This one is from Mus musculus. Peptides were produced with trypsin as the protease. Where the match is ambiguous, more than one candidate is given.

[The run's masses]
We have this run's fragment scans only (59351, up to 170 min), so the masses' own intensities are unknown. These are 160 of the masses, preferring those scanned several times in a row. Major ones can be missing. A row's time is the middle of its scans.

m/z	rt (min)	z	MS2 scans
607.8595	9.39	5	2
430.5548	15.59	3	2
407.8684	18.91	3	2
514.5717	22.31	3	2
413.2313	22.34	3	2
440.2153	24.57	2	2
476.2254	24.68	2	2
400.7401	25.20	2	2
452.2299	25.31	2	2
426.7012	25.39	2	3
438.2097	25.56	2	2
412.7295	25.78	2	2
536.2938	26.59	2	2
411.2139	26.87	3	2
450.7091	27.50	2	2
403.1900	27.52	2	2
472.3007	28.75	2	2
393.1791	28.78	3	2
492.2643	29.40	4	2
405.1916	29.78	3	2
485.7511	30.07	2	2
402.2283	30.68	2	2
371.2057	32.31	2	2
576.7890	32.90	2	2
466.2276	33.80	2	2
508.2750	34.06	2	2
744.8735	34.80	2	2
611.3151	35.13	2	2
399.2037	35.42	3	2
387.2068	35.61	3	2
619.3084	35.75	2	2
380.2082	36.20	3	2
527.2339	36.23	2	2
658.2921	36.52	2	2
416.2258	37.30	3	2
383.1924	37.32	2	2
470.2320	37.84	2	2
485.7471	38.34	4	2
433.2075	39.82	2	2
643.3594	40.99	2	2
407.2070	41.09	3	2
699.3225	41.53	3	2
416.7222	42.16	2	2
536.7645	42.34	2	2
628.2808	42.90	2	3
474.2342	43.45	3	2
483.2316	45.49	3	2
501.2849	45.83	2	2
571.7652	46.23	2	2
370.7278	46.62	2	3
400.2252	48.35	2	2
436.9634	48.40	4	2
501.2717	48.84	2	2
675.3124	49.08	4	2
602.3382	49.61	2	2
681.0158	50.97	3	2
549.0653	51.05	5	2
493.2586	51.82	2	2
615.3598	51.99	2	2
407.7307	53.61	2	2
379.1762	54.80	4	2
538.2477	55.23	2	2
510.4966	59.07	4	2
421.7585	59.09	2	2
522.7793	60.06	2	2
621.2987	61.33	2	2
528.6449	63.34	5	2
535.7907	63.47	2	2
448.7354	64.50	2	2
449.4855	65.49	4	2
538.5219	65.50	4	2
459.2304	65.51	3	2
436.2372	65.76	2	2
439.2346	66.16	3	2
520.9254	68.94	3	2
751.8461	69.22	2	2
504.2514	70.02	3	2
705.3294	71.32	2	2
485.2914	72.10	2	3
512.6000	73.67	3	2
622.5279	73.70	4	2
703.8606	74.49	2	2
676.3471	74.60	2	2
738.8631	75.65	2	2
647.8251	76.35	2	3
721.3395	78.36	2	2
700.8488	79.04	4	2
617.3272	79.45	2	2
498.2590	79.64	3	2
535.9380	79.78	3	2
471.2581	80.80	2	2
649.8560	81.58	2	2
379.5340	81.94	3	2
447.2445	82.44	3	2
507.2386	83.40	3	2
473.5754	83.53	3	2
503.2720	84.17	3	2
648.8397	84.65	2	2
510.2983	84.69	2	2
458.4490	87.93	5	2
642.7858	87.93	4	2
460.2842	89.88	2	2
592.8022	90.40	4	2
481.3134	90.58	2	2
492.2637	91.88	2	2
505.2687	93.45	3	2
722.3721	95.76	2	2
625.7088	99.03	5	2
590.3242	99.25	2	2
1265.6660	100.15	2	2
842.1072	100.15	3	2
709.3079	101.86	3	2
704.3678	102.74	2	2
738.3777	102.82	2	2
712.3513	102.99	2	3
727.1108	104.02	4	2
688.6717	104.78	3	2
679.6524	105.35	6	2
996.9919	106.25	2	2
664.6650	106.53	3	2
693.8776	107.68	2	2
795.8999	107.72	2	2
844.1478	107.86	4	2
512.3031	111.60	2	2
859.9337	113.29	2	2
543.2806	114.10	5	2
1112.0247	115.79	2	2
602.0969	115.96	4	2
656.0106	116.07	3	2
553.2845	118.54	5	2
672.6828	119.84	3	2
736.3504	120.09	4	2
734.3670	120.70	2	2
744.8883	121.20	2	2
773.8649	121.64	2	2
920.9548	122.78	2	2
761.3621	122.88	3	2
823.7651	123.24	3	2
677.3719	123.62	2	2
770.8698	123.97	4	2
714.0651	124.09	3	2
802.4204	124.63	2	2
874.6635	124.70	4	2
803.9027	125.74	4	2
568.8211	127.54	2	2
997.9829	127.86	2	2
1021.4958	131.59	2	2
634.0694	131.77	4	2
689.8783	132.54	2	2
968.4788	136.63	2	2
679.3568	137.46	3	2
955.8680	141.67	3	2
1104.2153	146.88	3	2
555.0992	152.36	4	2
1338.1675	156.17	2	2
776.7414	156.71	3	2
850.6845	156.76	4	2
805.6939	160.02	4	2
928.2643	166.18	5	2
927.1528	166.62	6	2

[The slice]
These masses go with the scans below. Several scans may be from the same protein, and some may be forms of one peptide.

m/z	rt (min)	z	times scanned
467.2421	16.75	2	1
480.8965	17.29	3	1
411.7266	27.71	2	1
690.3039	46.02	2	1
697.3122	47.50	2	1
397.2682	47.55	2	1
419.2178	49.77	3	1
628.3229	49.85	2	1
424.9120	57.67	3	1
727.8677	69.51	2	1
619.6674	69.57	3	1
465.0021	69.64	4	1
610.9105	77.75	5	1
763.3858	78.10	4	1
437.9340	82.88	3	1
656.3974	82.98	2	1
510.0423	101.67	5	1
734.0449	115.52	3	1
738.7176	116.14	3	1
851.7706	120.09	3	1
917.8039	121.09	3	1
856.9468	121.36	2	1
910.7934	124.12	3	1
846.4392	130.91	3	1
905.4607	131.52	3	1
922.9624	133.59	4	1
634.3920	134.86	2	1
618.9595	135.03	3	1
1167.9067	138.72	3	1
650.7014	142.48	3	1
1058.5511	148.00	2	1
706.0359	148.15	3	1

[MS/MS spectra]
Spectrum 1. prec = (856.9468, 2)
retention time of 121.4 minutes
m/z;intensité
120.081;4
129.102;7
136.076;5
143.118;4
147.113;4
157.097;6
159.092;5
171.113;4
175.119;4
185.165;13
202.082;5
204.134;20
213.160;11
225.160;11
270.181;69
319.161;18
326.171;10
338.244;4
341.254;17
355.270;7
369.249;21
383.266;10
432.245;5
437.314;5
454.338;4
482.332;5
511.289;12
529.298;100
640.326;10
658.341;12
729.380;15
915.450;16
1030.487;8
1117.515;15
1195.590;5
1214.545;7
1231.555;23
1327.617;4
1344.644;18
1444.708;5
Ion assignments: y1 +K (147.113) | y2 +G (204.134) | y3 +D (319.161) | y4 +L (432.245) | y5 +P (529.298) | y6 +E (658.341) | y7 +A (729.380) | y8 +W (915.450) | y9 +D (1030.487) | y10 +S (1117.515) | y11 +N (1231.555) | y12 +L (1344.644) | b2 +VG (157.097) | b3 +I (270.181) | b4 +V (369.249) | b5 +L (482.332) | y5-H2O (511.289) | y6-H2O (640.326) | y12-NH3 (1327.617) | a2 (129.102) | a4 (341.254) | a5 (454.338) | int(GI-CO) (143.118) | int(GI) (171.113) | int(IV-CO) (185.165) | int(NS) (202.082) | int(IV) (213.160) | int(PLD) (326.171) | int(GIVL) (383.266) | imm(W) (159.092)
Best match: VGIVLNSDWAEPLDGK [99%]

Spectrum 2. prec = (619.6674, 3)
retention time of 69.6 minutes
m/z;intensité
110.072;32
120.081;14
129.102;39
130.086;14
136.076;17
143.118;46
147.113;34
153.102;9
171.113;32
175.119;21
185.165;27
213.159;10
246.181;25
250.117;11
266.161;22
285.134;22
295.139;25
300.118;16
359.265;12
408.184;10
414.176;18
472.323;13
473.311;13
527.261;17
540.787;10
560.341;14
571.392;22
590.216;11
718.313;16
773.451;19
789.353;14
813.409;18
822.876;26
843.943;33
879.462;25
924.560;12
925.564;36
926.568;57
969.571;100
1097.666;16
Ion assignments: y1 +R (175.119) | y4 +ALL (472.323) | y5 +V (571.392) | y7 +SD (773.451) | y9 +PV (969.571) | y10 +K (1097.666) | y15++ (843.943) | y16++ +A (879.462) | b2 +VA (171.113) | b2-H2O (153.102) | a2 (143.118) | int(HK) (266.161) | imm(H) (110.072) | imm(Y) (136.076)
Best match: VASDSYHKPVSDVALLR [99%]

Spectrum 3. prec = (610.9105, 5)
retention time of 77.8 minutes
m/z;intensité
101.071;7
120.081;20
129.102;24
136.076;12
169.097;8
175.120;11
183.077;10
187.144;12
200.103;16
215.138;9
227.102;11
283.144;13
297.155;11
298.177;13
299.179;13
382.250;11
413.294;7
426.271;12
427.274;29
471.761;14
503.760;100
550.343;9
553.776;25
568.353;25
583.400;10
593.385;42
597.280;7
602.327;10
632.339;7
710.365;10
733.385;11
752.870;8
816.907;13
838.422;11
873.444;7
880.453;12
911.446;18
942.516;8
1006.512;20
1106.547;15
Ion assignments: y1 +R (175.120) | y5 (632.339) | y6 +T (733.385) | y7 +F (880.453) | y9 +PE (1106.547) | y9++ (553.776) | b2 +AQ (200.103) | b14++ (816.907) | b2-NH3 (183.077) | int(LAQL) (426.271) | imm(Q) (101.071) | imm(F) (120.081)
Best match: AQIQHTNQQC[Carbamidomethyl]GRPLAQLPEFTEAEKR [90%]

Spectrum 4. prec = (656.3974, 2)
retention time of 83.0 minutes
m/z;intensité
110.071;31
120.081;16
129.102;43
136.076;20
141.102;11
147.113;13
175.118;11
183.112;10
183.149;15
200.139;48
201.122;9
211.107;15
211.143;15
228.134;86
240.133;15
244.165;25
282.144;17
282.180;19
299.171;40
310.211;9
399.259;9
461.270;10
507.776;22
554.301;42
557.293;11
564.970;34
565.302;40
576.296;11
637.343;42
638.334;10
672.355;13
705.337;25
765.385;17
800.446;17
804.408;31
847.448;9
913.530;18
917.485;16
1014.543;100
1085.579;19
Ion assignments: y1 +K (147.113) | y2 +P (244.165) | y6 (672.355) | y7 +K (800.446) | y8 +L (913.530) | b2 +LS (201.122) | b4 +VV (399.259) | y1-H2O (129.102) | b2-H2O (183.112) | b3-H2O (282.180)
Best match: LSVVLKAEDLPK [90%]
Probable co-eluting peptide: NLAPLVEDVQSK (2+), giving b2 (228.134) | b3 (299.171) | y4 (461.270) | y5 (576.296) | y6 (705.337) | y7 (804.408) | y8 (917.485) | y9 (1014.543) | y10 (1085.579)

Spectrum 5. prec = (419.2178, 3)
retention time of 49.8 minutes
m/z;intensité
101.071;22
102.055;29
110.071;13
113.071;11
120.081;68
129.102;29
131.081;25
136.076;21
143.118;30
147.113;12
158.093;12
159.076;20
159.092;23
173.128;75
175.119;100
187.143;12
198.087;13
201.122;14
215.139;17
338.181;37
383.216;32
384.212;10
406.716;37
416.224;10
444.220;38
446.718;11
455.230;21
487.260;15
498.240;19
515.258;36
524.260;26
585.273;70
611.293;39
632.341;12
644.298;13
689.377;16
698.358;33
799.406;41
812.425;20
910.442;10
Ion assignments: y1 +R (175.119) | y3 +AH (383.216) | y4 +D (498.240) | y5 +S (585.273) | y6 +L (698.358) | y7 +T (799.406) | b2 +AS (159.076) | y1-NH3 (158.093) | y8-NH3 (910.442) | y8-H2O++ (455.230) | b3-H2O (198.087) | a2 (131.081) | imm(Q) (101.071) | imm(H) (110.071)
Best match: ASGLQTLSDAHR [99%]
Probable co-eluting peptide: SRAEAESWYR (3+), giving y2 (338.181) | b4 (444.220) | b5 (515.258) | y3 (524.260) | y4 (611.293) | b6 (644.298)

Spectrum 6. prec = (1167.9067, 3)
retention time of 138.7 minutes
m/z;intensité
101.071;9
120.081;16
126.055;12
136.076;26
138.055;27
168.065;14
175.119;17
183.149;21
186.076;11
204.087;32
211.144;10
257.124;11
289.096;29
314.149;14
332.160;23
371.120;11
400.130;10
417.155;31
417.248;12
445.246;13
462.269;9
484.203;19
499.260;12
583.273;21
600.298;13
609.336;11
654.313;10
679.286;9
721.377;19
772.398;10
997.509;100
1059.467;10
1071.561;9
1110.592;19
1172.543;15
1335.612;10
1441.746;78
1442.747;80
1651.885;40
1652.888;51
Ion assignments: y1 +R (175.119) | y4 +SSL (462.269) | y5 +F (609.336) | y6 +Y (772.398) | y8 +PQ (997.509) | y8++ (499.260) | y9 +L (1110.592) | y12 +PSF (1441.746) | y12++ (721.377) | y14 +PL (1651.885) | b6 (600.298) | b11 (1059.467) | b12 +I (1172.543) | b13 +Y (1335.612) | b4-NH3 (371.120) | b5-NH3 (484.203) | b6-NH3 (583.273) | b7-NH3 (654.313) | a1 (101.071) | int(PL-CO) (183.149) | int(PL) (211.144) | int(QQ) (257.124) | int(C[Carbamidomethyl]Q) (289.096) | int(PSF-H2O) (314.149) | int(PSF) (332.160) | int(C[Carbamidomethyl]QQ) (417.155) | int(LPSF) (445.246) | imm(F) (120.081) | imm(Y) (136.076) | y12 13C (1442.747) | y14 13C (1652.888)
Best match: QGSDLVAGDTDIYVC[Carbamidomethyl]QQPLPSFLPQYFSSLR [90%]

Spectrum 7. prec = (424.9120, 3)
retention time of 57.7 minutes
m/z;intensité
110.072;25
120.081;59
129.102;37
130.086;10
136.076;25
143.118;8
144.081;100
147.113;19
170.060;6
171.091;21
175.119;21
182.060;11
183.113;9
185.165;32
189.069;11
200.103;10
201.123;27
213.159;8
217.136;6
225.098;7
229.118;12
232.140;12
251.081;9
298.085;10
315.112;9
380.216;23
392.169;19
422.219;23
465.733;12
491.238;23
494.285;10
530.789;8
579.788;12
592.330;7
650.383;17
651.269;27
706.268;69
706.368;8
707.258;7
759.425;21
Ion assignments: y1 +K (147.113) | y6 (759.425) | y6++ (380.216) | y9++ +MGL (530.789) | b2 +VI (213.159) | y1-H2O (129.102) | y1-NH3 (130.086) | a2 (185.165) | imm(H) (110.072)
Best match: VIMGLPHQHLK [90%]

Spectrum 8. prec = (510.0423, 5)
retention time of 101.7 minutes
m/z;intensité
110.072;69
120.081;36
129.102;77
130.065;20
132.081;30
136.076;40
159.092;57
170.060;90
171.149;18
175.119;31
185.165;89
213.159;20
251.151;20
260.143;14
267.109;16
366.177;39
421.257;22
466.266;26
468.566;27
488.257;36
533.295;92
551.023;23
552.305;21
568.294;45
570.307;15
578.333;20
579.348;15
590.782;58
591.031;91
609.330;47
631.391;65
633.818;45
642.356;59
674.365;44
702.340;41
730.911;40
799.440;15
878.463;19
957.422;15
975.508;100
Ion assignments: y1 +R (175.119) | y5 (533.295) | y10++ (568.294) | y11++ +M (633.818) | y12++ +H (702.340) | y12+++ (468.566) | int(SRPF) (488.257) | imm(H) (110.072) | imm(F) (120.081) | imm(W) (159.092)
Best match: WC[Carbamidomethyl]ERPEWVHMDSRPFASLSR [90%]

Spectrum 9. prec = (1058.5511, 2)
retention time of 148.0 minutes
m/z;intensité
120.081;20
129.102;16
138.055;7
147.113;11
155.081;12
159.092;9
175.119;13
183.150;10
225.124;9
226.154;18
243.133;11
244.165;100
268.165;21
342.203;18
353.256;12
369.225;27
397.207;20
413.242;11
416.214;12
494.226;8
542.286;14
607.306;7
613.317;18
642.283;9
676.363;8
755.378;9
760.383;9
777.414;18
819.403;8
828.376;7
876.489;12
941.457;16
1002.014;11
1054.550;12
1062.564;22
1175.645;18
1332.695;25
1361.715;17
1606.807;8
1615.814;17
Ion assignments: y1 +K (147.113) | y2 +P (244.165) | y4 +GD (416.214) | y6 +FL (676.363) | y7 +T (777.414) | y8 +V (876.489) | y9 +W (1062.564) | y10 +L (1175.645) | y11 +W (1361.715) | y13 +NM (1606.807) | y17++ (1002.014) | b3 +LPG (268.165) | b7 (755.378) | b8 +W (941.457) | b9 +L (1054.550) | y1-H2O (129.102) | y2-H2O (226.154) | y7-NH3 (760.383) | b6-NH3 (607.306) | a2 (183.150) | int(PG) (155.081) | int(LE-H2O) (225.124) | int(LE) (243.133) | int(PGLE) (397.207) | imm(F) (120.081) | imm(W) (159.092)
Best match: LPGLENMWLWVTFLGDPK [99%]

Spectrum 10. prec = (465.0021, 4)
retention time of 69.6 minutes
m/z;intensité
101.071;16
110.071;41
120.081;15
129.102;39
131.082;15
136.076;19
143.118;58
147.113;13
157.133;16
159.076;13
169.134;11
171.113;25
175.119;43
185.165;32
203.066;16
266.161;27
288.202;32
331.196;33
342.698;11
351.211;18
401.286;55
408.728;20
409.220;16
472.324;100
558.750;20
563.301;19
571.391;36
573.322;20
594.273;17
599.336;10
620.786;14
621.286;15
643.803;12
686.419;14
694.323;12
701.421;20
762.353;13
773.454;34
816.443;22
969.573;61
Same neutral mass as scan 2, at another charge and at about the same time. The peaks in common include scan 2's b2, y1, y4, y5, y7 and y9.
Ion assignments: y1 +R (175.119) | y2 +L (288.202) | y3 +L (401.286) | y4 +A (472.324) | y5 +V (571.391) | y6 +D (686.419) | y7 +S (773.454) | y9 +PV (969.573) | b2 +VA (171.113) | b12++ (643.803) | a2 (143.118) | int(AS-CO) (131.082) | int(AS) (159.076) | int(SD) (203.066) | int(HK) (266.161) | imm(H) (110.071) | imm(Y) (136.076)
Best match: VASDSYHKPVSDVALLR [99%]

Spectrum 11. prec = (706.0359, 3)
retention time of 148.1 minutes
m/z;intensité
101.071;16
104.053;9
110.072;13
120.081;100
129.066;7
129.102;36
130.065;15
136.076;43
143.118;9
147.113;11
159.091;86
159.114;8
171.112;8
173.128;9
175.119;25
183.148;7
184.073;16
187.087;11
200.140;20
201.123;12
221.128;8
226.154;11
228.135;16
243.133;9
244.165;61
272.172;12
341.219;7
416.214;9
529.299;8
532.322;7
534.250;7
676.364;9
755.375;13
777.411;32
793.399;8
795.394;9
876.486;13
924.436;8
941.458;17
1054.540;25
The same neutral mass as scan 9, in a different charge state and at about the same time. Recurring here: that scan's b8, b9, y1, y2, y4, y6, y7 and y8.
Ion assignments: y1 +K (147.113) | y2 +P (244.165) | y4 +GD (416.214) | y5 +L (529.299) | y6 +F (676.364) | y7 +T (777.411) | y8 +V (876.486) | b7 (755.375) | b8 +W (941.458) | b9 +L (1054.540) | y1-H2O (129.102) | y2-H2O (226.154) | y13-NH3++ (795.394) | b8-NH3 (924.436) | a2 (183.148) | int(GL-CO) (143.118) | int(GL) (171.112) | int(VT-CO) (173.128) | int(VT) (201.123) | int(LE) (243.133) | imm(M) (104.053) | imm(F) (120.081) | imm(W) (159.091)
Best match: LPGLENMWLWVTFLGDPK [99%]

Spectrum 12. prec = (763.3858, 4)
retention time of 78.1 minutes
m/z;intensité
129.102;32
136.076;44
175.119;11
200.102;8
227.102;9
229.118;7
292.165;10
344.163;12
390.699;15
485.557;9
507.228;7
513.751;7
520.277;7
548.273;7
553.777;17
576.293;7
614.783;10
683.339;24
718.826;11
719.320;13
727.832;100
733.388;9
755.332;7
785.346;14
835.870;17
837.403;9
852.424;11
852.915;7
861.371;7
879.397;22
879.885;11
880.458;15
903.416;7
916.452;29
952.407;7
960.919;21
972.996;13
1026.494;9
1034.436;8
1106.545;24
Same neutral mass as scan 3, in a different charge state and at about the same time. The peaks in common include that scan's b2, y1, y6, y7, y9 and y9++.
Ion assignments: y1 +R (175.119) | y6 (733.388) | y7 +F (880.458) | y9 +PE (1106.545) | y9++ (553.777) | b2 +AQ (200.102) | b15++ (852.424) | b16++ +Q (916.452) | b17++ +L (972.996)
Best match: AQIQHTNQQC[Carbamidomethyl]GRPLAQLPEFTEAEKR [90%]

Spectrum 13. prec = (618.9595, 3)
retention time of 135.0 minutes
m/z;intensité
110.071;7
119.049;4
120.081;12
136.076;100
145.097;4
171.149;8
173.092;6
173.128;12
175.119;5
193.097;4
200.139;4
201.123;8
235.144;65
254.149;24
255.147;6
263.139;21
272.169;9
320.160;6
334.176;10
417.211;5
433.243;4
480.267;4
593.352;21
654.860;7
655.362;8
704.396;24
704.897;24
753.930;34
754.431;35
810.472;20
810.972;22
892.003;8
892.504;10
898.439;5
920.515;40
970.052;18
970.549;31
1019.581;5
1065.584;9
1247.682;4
Ion assignments: y1 +R (175.119) | y8 (898.439) | a2 (200.139) | imm(F) (120.081) | imm(Y) (136.076)
Best match: NLFQFC[Carbamidomethyl]FPAAYYASR [60%] / other [40%]

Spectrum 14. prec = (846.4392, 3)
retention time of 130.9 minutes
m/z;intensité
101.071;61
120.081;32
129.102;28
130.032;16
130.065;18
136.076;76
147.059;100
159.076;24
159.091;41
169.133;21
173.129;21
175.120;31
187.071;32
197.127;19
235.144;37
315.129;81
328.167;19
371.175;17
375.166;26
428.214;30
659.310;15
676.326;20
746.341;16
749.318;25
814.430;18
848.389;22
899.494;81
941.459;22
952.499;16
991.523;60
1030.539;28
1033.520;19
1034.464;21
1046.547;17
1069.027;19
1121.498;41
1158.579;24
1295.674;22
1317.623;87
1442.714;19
Ion assignments: y1 +R (175.120) | y8 (899.494) | y9 +M (1030.539) | y10 +Q (1158.579) | y11 +H (1295.674) | y12 +F (1442.714) | y17++ (991.523) | b2 +DA (187.071) | b3 +Q (315.129) | b4 +L (428.214) | y18-H2O++ (1046.547) | a2 (159.076) | int(PMV) (328.167) | imm(Q) (101.071) | imm(F) (120.081)
Best match: DAQLQPMVVLFHQMPPTSTIQR [90%]

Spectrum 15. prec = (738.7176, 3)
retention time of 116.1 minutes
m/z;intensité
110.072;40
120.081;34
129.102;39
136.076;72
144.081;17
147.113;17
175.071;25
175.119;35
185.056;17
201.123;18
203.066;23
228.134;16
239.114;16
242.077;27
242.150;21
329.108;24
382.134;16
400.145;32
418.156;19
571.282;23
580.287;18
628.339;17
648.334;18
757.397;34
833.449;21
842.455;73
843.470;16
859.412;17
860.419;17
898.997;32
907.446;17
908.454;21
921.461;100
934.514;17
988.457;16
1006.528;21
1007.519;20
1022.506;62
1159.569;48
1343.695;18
Ion assignments: y1 +R (175.119) | y7 (921.461) | y8 +T (1022.506) | y9 +H (1159.569) | y9++ (580.287) | y11 +AL (1343.695) | y13++ +GI (757.397) | y15++ +GL (842.455) | y16++ +L (898.997) | y17++ +A (934.514) | b2 +DS (203.066) | b5 +GSA (418.156) | y9-H2O++ (571.282) | y15-H2O++ (833.449) | b2-H2O (185.056) | b3-H2O (242.077) | b4-H2O (329.108) | b5-H2O (400.145) | a2 (175.071) | int(GLG) (228.134) | int(HT) (239.114) | int(QI) (242.150) | imm(H) (110.072) | imm(Y) (136.076)
Best match: DSGSALGLGIALHTPC[Propionamide]YAQIR [70%] / other [30%]

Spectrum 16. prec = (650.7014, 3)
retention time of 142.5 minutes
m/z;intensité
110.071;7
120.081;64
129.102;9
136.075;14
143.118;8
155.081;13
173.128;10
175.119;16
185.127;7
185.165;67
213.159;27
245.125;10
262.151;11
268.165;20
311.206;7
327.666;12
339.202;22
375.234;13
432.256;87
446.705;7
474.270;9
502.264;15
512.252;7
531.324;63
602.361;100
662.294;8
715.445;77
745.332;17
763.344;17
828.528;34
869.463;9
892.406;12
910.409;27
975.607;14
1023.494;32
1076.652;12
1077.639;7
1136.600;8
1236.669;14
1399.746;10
Ion assignments: y1 +R (175.119) | y2 +S (262.151) | y3 +L (375.234) | y4 +G (432.256) | y5 +V (531.324) | y6 +A (602.361) | y7 +L (715.445) | y8 +L (828.528) | y10 +TF (1076.652) | y11 +C[Carbamidomethyl] (1236.669) | y12 +Y (1399.746) | y16++ (869.463) | b2 +VI (213.159) | y2-NH3 (245.125) | a2 (185.165) | int(PG) (155.081) | int(LA) (185.127) | int(IPG) (268.165) | int(PGLA) (339.202) | int(PGLAY) (502.264) | int(PGLAYC[Carbamidomethyl]) (662.294) | imm(F) (120.081) | imm(Y) (136.075)
Best match: VIPGLAYC[Carbamidomethyl]TFLLAVGLSR [99%]

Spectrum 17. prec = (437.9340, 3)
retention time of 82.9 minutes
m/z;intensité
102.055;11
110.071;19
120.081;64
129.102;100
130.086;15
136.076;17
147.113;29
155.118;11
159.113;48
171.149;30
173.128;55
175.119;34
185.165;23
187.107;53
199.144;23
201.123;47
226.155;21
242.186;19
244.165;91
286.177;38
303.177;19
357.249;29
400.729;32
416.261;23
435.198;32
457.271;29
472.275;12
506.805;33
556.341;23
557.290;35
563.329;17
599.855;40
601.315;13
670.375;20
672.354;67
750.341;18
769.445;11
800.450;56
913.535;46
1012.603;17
The same neutral mass as scan 4, at another charge and at about the same time. Recurring here: that scan's b2, y1, y2, y6, y7 and y8.
Ion assignments: y1 +K (147.113) | y2 +P (244.165) | y3 +L (357.249) | y4 +D (472.275) | y5 +E (601.315) | y6 +A (672.354) | y7 +K (800.450) | y7++ (400.729) | y8 +L (913.535) | y8++ (457.271) | y9 +V (1012.603) | y9++ (506.805) | y10++ +V (556.341) | y11++ +S (599.855) | b2 +LS (201.123) | y1-H2O (129.102) | y1-NH3 (130.086) | y2-H2O (226.155) | a2 (173.128) | int(SV-CO) (159.113) | int(VV-CO) (171.149) | int(SV) (187.107) | int(VV) (199.144) | int(LK) (242.186) | int(SVV) (286.177) | imm(E) (102.055)
Best match: LSVVLKAEDLPK [99%]

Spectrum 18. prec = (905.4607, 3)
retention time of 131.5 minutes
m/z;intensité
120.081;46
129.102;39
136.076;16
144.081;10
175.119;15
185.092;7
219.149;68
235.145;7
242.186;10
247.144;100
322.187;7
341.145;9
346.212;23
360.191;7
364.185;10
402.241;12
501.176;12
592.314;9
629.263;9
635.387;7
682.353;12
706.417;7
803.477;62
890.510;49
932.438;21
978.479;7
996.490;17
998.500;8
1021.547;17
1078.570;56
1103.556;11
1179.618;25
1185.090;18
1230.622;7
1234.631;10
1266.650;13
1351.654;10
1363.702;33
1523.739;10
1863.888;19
Ion assignments: y1 +R (175.119) | y2 +F (322.187) | y5 +SLL (635.387) | y6 +A (706.417) | y7 +P (803.477) | y7++ (402.241) | y8 +S (890.510) | y9 +M (1021.547) | y10 +G (1078.570) | y11 +T (1179.618) | y12 +S (1266.650) | y13 +P (1363.702) | y13++ (682.353) | y14 +C[Carbamidomethyl] (1523.739) | y17 +PQD (1863.888) | y17++ (932.438) | y18++ +K (996.490) | y20++ +TL (1103.556) | y21++ +Y (1185.090) | y22++ +V (1234.631) | b2 +VF (247.144) | b3 +V (346.212) | b11 (1351.654) | b5-H2O (592.314) | a2 (219.149) | int(PS) (185.092) | int(LK) (242.186) | int(PQD) (341.145) | int(VYT) (364.185) | int(PQDC[Carbamidomethyl]) (501.176) | imm(F) (120.081) | imm(Y) (136.076)
Best match: VFVYTLKPQDC[Carbamidomethyl]PSTGMSPASLLFR [99%]

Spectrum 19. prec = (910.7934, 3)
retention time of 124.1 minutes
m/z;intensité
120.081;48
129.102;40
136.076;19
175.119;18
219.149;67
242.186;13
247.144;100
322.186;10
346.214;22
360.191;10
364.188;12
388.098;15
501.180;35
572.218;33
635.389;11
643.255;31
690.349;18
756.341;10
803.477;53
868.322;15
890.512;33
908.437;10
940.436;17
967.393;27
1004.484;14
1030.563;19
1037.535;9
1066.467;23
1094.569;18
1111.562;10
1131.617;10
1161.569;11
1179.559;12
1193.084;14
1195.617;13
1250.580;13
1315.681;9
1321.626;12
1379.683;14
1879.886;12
Against scan 18, this peptide measures about 16.00 Da heavier. Shared peaks include scan 18's b2, b3, y1, y2, y5, y7 and y8. Moved by the same mass, divided by the ion's charge: that scan's y9 to 1037.535, y10 to 1094.569, y11 to 1195.617, y13 to 1379.683, y13++ to 690.349.
Ion assignments: y1 +R (175.119) | y2 +F (322.186) | y5 +SLL (635.389) | y7 +PA (803.477) | y8 +S (890.512) | y9 +M[Oxidation] (1037.535) | y10 +G (1094.569) | y11 +T (1195.617) | y13 +PS (1379.683) | y13++ (690.349) | y17 (1879.886) | y17++ (940.436) | y18++ +K (1004.484) | y20++ +TL (1111.562) | y21++ +Y (1193.084) | b2 +VF (247.144) | b3 +V (346.214) | y10-CH4SO (1030.563) | y11-CH4SO (1131.617) | y17-CH4SO++ (908.437) | a2 (219.149) | int(LK) (242.186) | int(VYT) (364.188) | int(PQDC[Carbamidomethyl]) (501.180) | imm(F) (120.081) | imm(Y) (136.076)
Best match: VFVYTLKPQDC[Carbamidomethyl]PSTGM[Oxidation]SPASLLFR [99%]

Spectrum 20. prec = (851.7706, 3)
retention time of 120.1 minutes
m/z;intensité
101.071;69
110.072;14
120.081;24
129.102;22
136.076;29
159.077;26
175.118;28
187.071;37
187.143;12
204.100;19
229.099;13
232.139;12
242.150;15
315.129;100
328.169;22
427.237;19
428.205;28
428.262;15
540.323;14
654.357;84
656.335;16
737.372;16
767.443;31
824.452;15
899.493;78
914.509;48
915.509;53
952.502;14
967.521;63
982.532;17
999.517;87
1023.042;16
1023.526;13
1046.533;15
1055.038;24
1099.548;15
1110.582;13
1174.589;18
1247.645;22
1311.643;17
Compared with scan 14, the neutral mass is about 15.99 Da heavier. The peaks in common include that scan's b2, b3, y1 and y8. Shifted by that mass, divided by the ion's charge: scan 14's y9 to 1046.533, y10 to 1174.589, y11 to 1311.643, y17++ to 999.517.
Ion assignments: y1 +R (175.118) | y8 (899.493) | y9 +M[Oxidation] (1046.533) | y10 +Q (1174.589) | y11 +H (1311.643) | y17++ (999.517) | b2 +DA (187.071) | b3 +Q (315.129) | y9-CH4SO (982.532) | y10-CH4SO (1110.582) | y11-CH4SO (1247.645) | y17-CH4SO++ (967.521) | y18-NH3++ (1055.038) | a2 (159.077) | int(PM) (229.099) | int(QL) (242.150) | int(PMV) (328.169) | int(PMVV) (427.237) | int(PMVVL) (540.323) | imm(Q) (101.071) | imm(H) (110.072) | imm(F) (120.081)
Best match: DAQLQPMVVLFHQM[Oxidation]PPTSTIQR [90%]

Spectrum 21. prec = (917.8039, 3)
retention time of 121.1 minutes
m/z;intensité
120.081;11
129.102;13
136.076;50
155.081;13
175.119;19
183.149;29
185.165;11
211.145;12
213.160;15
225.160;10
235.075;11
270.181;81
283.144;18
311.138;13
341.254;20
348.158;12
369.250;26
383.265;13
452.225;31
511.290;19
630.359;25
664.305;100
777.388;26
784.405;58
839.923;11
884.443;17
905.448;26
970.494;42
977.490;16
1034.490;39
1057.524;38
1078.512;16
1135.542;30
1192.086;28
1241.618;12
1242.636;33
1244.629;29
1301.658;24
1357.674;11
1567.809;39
Relative to scan 1, the neutral mass is about 1038.51 Da heavier. Recurring here: scan 1's b3 and b4. Shifted by that mass: scan 1's y2 to 1242.636 (y12 here), y3 to 1357.674 (y13 here), y5 to 1567.809 (y15 here).
Ion assignments: y1 +R (175.119) | y6 (630.359) | y9 +PQD (970.494) | y10 +S (1057.524) | y12 +GK (1242.636) | y13 +D (1357.674) | y15 +PL (1567.809) | y15++ (784.405) | y17++ +AE (884.443) | y18++ +W (977.490) | y20++ +SD (1078.512) | y21++ +N (1135.542) | y22++ +L (1192.086) | y23++ +V (1241.618) | b3 +VGI (270.181) | b4 +V (369.250) | y16-H2O++ (839.923) | a2 (129.102) | a4 (341.254) | int(PL-CO) (183.149) | int(IV-CO) (185.165) | int(PL) (211.145) | int(IV) (213.160) | int(GIVL) (383.265) | int(PLDGK) (511.290)
Best match: VGIVLNSDWAEPLDGKSPQDLAAAER [99%]

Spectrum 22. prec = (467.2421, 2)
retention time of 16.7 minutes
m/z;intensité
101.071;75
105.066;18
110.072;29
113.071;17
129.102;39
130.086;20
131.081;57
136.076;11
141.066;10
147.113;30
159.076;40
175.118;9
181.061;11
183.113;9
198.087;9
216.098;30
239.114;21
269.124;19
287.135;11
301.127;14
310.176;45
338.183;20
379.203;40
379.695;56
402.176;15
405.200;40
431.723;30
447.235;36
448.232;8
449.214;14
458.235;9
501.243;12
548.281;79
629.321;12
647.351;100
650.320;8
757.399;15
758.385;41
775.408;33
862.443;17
Ion assignments: y1 +K (147.113) | y2 +Y (310.176) | y3 +H (447.235) | y4 +T (548.281) | y5 +V (647.351) | y6 +Q (775.408) | y7 +S (862.443) | y7++ (431.723) | b2 +AS (159.076) | b3 +Q (287.135) | y1-H2O (129.102) | y1-NH3 (130.086) | y6-H2O (757.399) | y6-NH3 (758.385) | y6-H2O++ (379.203) | y6-NH3++ (379.695) | b2-H2O (141.066) | b3-H2O (269.124) | a2 (131.081) | parent-H2O++ (458.235) | int(SQ-H2O) (198.087) | int(SQ) (216.098) | int(TH) (239.114) | int(HY) (301.127) | int(VTH) (338.183) | int(THY) (402.176) | int(VTHY) (501.243) | imm(Q) (101.071) | imm(H) (110.072) | imm(Y) (136.076)
Best match: ASQVTHYK [99%]

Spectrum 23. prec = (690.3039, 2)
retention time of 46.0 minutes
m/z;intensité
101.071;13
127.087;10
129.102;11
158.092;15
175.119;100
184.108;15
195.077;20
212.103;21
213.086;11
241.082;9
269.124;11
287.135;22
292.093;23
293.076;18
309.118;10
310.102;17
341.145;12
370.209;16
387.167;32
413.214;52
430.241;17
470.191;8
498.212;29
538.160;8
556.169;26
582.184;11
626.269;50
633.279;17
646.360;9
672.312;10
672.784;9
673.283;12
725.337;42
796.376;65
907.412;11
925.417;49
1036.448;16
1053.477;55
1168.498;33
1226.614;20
Ion assignments: y1 +R (175.119) | y3 +C[Carbamidomethyl]Y (498.212) | y4 +Q (626.269) | y5 +V (725.337) | y6 +A (796.376) | y7 +E (925.417) | y8 +Q (1053.477) | y9 +D (1168.498) | y10++ +P (633.279) | b2 +NP (212.103) | y1-NH3 (158.092) | y7-H2O (907.412) | y8-NH3 (1036.448) | b2-NH3 (195.077) | b3-H2O (309.118) | b3-NH3 (310.102) | a2 (184.108) | int(PD) (213.086) | int(PDQ) (341.145) | imm(Q) (101.071)
Best match: NPDQEAVQC[Carbamidomethyl]YR [99%]

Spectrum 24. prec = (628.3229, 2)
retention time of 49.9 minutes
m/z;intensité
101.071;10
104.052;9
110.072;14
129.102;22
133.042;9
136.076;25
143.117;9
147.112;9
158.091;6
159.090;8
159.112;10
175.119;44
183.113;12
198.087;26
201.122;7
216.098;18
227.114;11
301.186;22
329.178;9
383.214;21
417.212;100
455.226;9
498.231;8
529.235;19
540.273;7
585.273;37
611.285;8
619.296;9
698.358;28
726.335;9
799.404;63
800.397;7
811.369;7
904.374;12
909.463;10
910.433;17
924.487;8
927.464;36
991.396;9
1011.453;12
Same neutral mass as scan 5, in a different charge state and at about the same time. The peaks in common include that scan's y1, y3, y5, y6 and y7.
Ion assignments: y1 +R (175.119) | y3 +AH (383.214) | y5 +SD (585.273) | y6 +L (698.358) | y7 +T (799.404) | y8 +Q (927.464) | b3 +ASG (216.098) | b4 +L (329.178) | y1-NH3 (158.091) | y8-NH3 (910.433) | y8-H2O++ (455.226) | b3-H2O (198.087) | b6-H2O (540.273) | a4 (301.186) | int(LS-H2O) (183.113) | int(LS) (201.122) | imm(Q) (101.071) | imm(H) (110.072)
Best match: ASGLQTLSDAHR [99%]

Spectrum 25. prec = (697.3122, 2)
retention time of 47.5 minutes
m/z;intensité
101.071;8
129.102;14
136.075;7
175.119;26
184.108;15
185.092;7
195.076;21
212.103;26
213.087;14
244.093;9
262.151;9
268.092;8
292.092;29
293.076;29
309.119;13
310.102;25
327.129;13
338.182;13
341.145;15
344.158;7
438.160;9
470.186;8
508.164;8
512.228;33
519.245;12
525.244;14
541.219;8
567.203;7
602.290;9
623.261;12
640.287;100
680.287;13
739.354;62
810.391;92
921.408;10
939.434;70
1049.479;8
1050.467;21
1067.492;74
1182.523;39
Compared with scan 23, this peptide measures about 14.02 Da heavier. Shared peaks include that scan's b2 and y1. Shifted by that mass: that scan's y3 to 512.228, y4 to 640.287, y5 to 739.354, y6 to 810.391, y7 to 939.434.
Ion assignments: y1 +R (175.119) | y2 +Y (338.182) | y3 +C[Propionamide] (512.228) | y4 +Q (640.287) | y5 +V (739.354) | y6 +A (810.391) | y7 +E (939.434) | y8 +Q (1067.492) | y9 +D (1182.523) | b2 +NP (212.103) | b3 +D (327.129) | y4-NH3 (623.261) | y8-H2O (1049.479) | y8-NH3 (1050.467) | y8-H2O++ (525.244) | b2-NH3 (195.076) | b3-H2O (309.119) | b3-NH3 (310.102) | b4-NH3 (438.160) | b5-NH3 (567.203) | a2 (184.108) | int(PD-CO) (185.092) | int(PD) (213.087) | int(DQ) (244.093) | int(PDQ) (341.145) | int(PDQE) (470.186) | imm(Q) (101.071) | imm(Y) (136.075)
Best match: NPDQEAVQC[Propionamide]YR [90%]

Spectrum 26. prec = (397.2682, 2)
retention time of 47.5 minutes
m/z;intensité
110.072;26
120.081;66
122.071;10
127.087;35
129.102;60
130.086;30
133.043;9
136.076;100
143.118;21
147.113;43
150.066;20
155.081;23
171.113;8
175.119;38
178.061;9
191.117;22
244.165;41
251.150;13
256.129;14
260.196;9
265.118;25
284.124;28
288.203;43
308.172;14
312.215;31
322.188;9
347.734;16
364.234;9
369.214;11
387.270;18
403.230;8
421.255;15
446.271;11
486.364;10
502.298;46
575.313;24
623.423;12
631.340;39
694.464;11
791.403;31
Ion assignments: y1 +K (147.113) | y2 +L (260.196) | y4 +LI (486.364) | y5 +H (623.423) | y5++ (312.215) | y6 +A (694.464) | y6++ (347.734) | b2 +VA (171.113) | b3 +H (308.172) | b4 +L (421.255) | y1-H2O (129.102) | y1-NH3 (130.086) | a2 (143.118) | int(AHL) (322.188) | int(HLI) (364.234) | imm(H) (110.072)
Best match: VAHLILK [99%]

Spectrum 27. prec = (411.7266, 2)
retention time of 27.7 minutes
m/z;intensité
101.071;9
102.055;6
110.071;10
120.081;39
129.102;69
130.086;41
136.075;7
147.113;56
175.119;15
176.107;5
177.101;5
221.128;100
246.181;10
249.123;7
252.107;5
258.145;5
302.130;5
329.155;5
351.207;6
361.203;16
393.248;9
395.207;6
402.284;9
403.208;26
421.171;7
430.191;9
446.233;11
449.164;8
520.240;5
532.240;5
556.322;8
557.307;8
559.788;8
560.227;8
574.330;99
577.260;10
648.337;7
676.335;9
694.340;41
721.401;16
Ion assignments: y1 +K (147.113) | y2 +V (246.181) | y3 +R (402.284) | y5 +GD (574.330) | y6 +F (721.401) | y6++ (361.203) | b2 +TF (249.123) | b4 +GD (421.171) | b6 +RV (676.335) | y1-H2O (129.102) | y1-NH3 (130.086) | y5-H2O (556.322) | y5-NH3 (557.307) | a2 (221.128) | int(GDR) (329.155) | imm(F) (120.081)
Best match: TFGDRVK [99%]

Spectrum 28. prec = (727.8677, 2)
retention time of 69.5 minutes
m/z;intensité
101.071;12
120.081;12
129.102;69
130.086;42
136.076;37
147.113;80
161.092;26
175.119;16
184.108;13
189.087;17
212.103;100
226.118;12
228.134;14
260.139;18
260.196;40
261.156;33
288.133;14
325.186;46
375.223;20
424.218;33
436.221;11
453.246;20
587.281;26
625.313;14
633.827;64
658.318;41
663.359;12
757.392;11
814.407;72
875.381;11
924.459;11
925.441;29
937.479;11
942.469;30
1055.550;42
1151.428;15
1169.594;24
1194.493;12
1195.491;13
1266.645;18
Ion assignments: y1 +K (147.113) | y2 +N (261.156) | y3 +Y (424.218) | y4 +Y (587.281) | y5 +A (658.318) | y6 +V (757.392) | y7 +G (814.407) | y8 +Q (942.469) | y9 +L (1055.550) | y10 +N (1169.594) | y11 +P (1266.645) | y11++ (633.827) | b2 +TS (189.087) | y1-H2O (129.102) | y1-NH3 (130.086) | y8-NH3 (925.441) | y11-NH3++ (625.313) | a2 (161.092) | int(PN-CO) (184.108) | int(PN) (212.103) | int(NL) (228.134) | int(PNL) (325.186) | int(PNLQ) (453.246) | imm(Q) (101.071) | imm(Y) (136.076)
Best match: TSPNLQGVAYYNK [99%]

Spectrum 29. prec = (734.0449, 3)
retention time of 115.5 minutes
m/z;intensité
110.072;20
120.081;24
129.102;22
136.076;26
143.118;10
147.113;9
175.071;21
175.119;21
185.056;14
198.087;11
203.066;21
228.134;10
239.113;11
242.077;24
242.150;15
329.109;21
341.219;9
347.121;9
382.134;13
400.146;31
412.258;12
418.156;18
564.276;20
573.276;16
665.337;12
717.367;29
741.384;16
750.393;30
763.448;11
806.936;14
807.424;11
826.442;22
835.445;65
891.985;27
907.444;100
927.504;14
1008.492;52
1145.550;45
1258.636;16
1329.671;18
Ion assignments: y1 +R (175.119) | y7 (907.444) | y8 +T (1008.492) | y9 +H (1145.550) | y9++ (573.276) | y10 +L (1258.636) | y11 +A (1329.671) | y11++ (665.337) | y13++ +GI (750.393) | y14++ +L (806.936) | y15++ +G (835.445) | y16++ +L (891.985) | y17++ +A (927.504) | b2 +DS (203.066) | b4 +GS (347.121) | b5 +A (418.156) | y9-H2O++ (564.276) | y13-H2O++ (741.384) | y15-H2O++ (826.442) | b2-H2O (185.056) | b3-H2O (242.077) | b4-H2O (329.109) | b5-H2O (400.146) | a2 (175.071) | int(GLG) (228.134) | int(HT) (239.113) | int(QI) (242.150) | int(LGLG) (341.219) | imm(H) (110.072) | imm(Y) (136.076)
Best match: DSGSALGLGIALHTPC[Carbamidomethyl]YAQIR [99%]

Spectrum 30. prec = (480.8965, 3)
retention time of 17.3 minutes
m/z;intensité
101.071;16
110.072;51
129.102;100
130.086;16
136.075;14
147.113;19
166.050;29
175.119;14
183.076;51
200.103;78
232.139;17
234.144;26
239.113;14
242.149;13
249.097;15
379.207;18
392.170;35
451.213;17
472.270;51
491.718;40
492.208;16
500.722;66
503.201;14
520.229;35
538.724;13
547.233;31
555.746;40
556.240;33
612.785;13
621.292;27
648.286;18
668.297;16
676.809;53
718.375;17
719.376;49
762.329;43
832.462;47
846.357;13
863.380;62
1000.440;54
Ion assignments: y1 +R (175.119) | y2 +G (232.139) | y3 +C[Carbamidomethyl] (392.170) | y4 +Q (520.229) | y5 +Q (648.286) | y6 +N (762.329) | y7 +T (863.380) | y8 +H (1000.440) | y8++ (500.722) | y10++ +IQ (621.292) | b2 +AQ (200.103) | y4-NH3 (503.201) | y7-NH3 (846.357) | y8-H2O++ (491.718) | y8-NH3++ (492.208) | y9-H2O++ (555.746) | y9-NH3++ (556.240) | y10-NH3++ (612.785) | y11-NH3++ (676.809) | b2-NH3 (183.076) | int(HT) (239.113) | int(QI) (242.149) | int(IQH) (379.207) | imm(Q) (101.071) | imm(H) (110.072)
Best match: AQIQHTNQQC[Carbamidomethyl]GR [99%]

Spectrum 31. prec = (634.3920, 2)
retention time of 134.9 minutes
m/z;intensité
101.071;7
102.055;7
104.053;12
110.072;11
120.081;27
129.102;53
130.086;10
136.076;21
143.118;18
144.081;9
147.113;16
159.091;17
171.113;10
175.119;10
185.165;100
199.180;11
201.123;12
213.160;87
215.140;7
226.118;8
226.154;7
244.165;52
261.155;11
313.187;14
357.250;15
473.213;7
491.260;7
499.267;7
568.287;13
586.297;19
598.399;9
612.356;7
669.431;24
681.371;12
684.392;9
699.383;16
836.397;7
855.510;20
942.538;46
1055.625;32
Ion assignments: y1 +K (147.113) | y2 +P (244.165) | y3 +L (357.250) | y6 +AQL (669.431) | y7 +W (855.510) | y8 +S (942.538) | y9 +L (1055.625) | b2 +VL (213.160) | y1-H2O (129.102) | y1-NH3 (130.086) | y2-H2O (226.154) | a2 (185.165) | int(LS) (201.123) | int(AQL) (313.187) | int(SWAQ) (473.213) | int(WAQL) (499.267) | imm(Q) (101.071) | imm(W) (159.091)
Best match: VLLSWAQLLPK [99%]

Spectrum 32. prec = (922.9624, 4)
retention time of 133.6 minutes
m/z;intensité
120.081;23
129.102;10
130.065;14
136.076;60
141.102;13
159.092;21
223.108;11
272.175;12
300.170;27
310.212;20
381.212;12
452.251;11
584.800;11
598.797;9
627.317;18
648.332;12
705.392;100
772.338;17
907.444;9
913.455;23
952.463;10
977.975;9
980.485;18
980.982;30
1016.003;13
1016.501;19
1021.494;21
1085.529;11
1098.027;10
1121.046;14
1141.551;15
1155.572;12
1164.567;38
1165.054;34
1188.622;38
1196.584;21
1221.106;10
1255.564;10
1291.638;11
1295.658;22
Ion assignments: y3 +SFK (381.212) | y4 +A (452.251) | y7 +PGV (705.392) | y9 +SD (907.444) | y12 +PAI (1188.622) | y20++ (980.485) | y21++ +A (1016.003) | b2 +LW (300.170) | b7 (913.455) | b9 +PW (1196.584) | b9++ (598.797) | b10 +V (1295.658) | b10++ (648.332) | y1-H2O (129.102) | a2 (272.175) | imm(F) (120.081) | imm(Y) (136.076) | imm(W) (159.092) | y20++ 13C (980.982) | y21++ 13C (1016.501)
Best match: LWVTFHEPWVISYAGYGTGQHAPAISDPGVASFK [90%]

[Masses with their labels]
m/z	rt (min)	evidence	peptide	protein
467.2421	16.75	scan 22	ASQVTHYK	Lct
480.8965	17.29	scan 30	AQIQHTNQQC[Carbamidomethyl]GR	Lct
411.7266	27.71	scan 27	TFGDRVK	Lct
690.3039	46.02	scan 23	NPDQEAVQC[Carbamidomethyl]YR	Lct
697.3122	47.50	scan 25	NPDQEAVQC[Propionamide]YR	Lct
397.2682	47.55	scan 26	VAHLILK	Lct
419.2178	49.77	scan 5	ASGLQTLSDAHR	Lct
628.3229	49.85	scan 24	ASGLQTLSDAHR	Lct
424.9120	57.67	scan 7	VIMGLPHQHLK	Lct
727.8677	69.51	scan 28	TSPNLQGVAYYNK	Lct
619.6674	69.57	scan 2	VASDSYHKPVSDVALLR	Lct
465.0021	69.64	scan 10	VASDSYHKPVSDVALLR	Lct
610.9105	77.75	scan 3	AQIQHTNQQC[Carbamidomethyl]GRPLAQLPEFTEAEKR	Lct
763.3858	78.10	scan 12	AQIQHTNQQC[Carbamidomethyl]GRPLAQLPEFTEAEKR	Lct
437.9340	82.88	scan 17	LSVVLKAEDLPK	Lct
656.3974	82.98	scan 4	LSVVLKAEDLPK	Lct
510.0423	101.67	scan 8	WC[Carbamidomethyl]ERPEWVHMDSRPFASLSR	G6pc3
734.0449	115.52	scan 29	DSGSALGLGIALHTPC[Carbamidomethyl]YAQIR	G6pc3
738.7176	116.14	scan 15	DSGSALGLGIALHTPC[Propionamide]YAQIR (uncertain)	G6pc3, if the peptide is right
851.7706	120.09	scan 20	DAQLQPMVVLFHQM[Oxidation]PPTSTIQR	Lct
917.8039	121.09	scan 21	VGIVLNSDWAEPLDGKSPQDLAAAER	Lct
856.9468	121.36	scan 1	VGIVLNSDWAEPLDGK	Lct
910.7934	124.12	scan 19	VFVYTLKPQDC[Carbamidomethyl]PSTGM[Oxidation]SPASLLFR	Lct
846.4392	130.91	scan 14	DAQLQPMVVLFHQMPPTSTIQR	Lct
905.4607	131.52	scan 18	VFVYTLKPQDC[Carbamidomethyl]PSTGMSPASLLFR	Lct
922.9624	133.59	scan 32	LWVTFHEPWVISYAGYGTGQHAPAISDPGVASFK	Lct
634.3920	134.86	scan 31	VLLSWAQLLPK	Lct
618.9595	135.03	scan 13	NLFQFC[Carbamidomethyl]FPAAYYASR (uncertain)	G6pc3, if the peptide is right
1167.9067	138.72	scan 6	QGSDLVAGDTDIYVC[Carbamidomethyl]QQPLPSFLPQYFSSLR	Lct
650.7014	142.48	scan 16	VIPGLAYC[Carbamidomethyl]TFLLAVGLSR	G6pc3
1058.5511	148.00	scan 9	LPGLENMWLWVTFLGDPK	G6pc3
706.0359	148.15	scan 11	LPGLENMWLWVTFLGDPK	G6pc3

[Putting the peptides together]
- Scans 1, 2, 3, 4, 5, 6, 7, 10, 12, 14, 17, 18, 19, 20, 21, 22, 23, 24, 25, 26, 27, 28, 30, 31 and 32: 18 peptides of Lactase/phlorizin hydrolase (Lct, F8VPT3). These scans cover residues 52-101, 106-116, 124-145, 180-202, 219-230, 278-301, 430-446, 469-481, 531-578, 599-624 and 649-674 of its 1931 residues.
- Scans 8, 9, 11, 16 and 29: 4 peptides of Glucose-6-phosphatase 3 (G6pc3, Q6NSQ9). These scans cover residues 19-36, 144-161 and 234-274 of its 346 residues. Scans 13 and 15 may belong here too.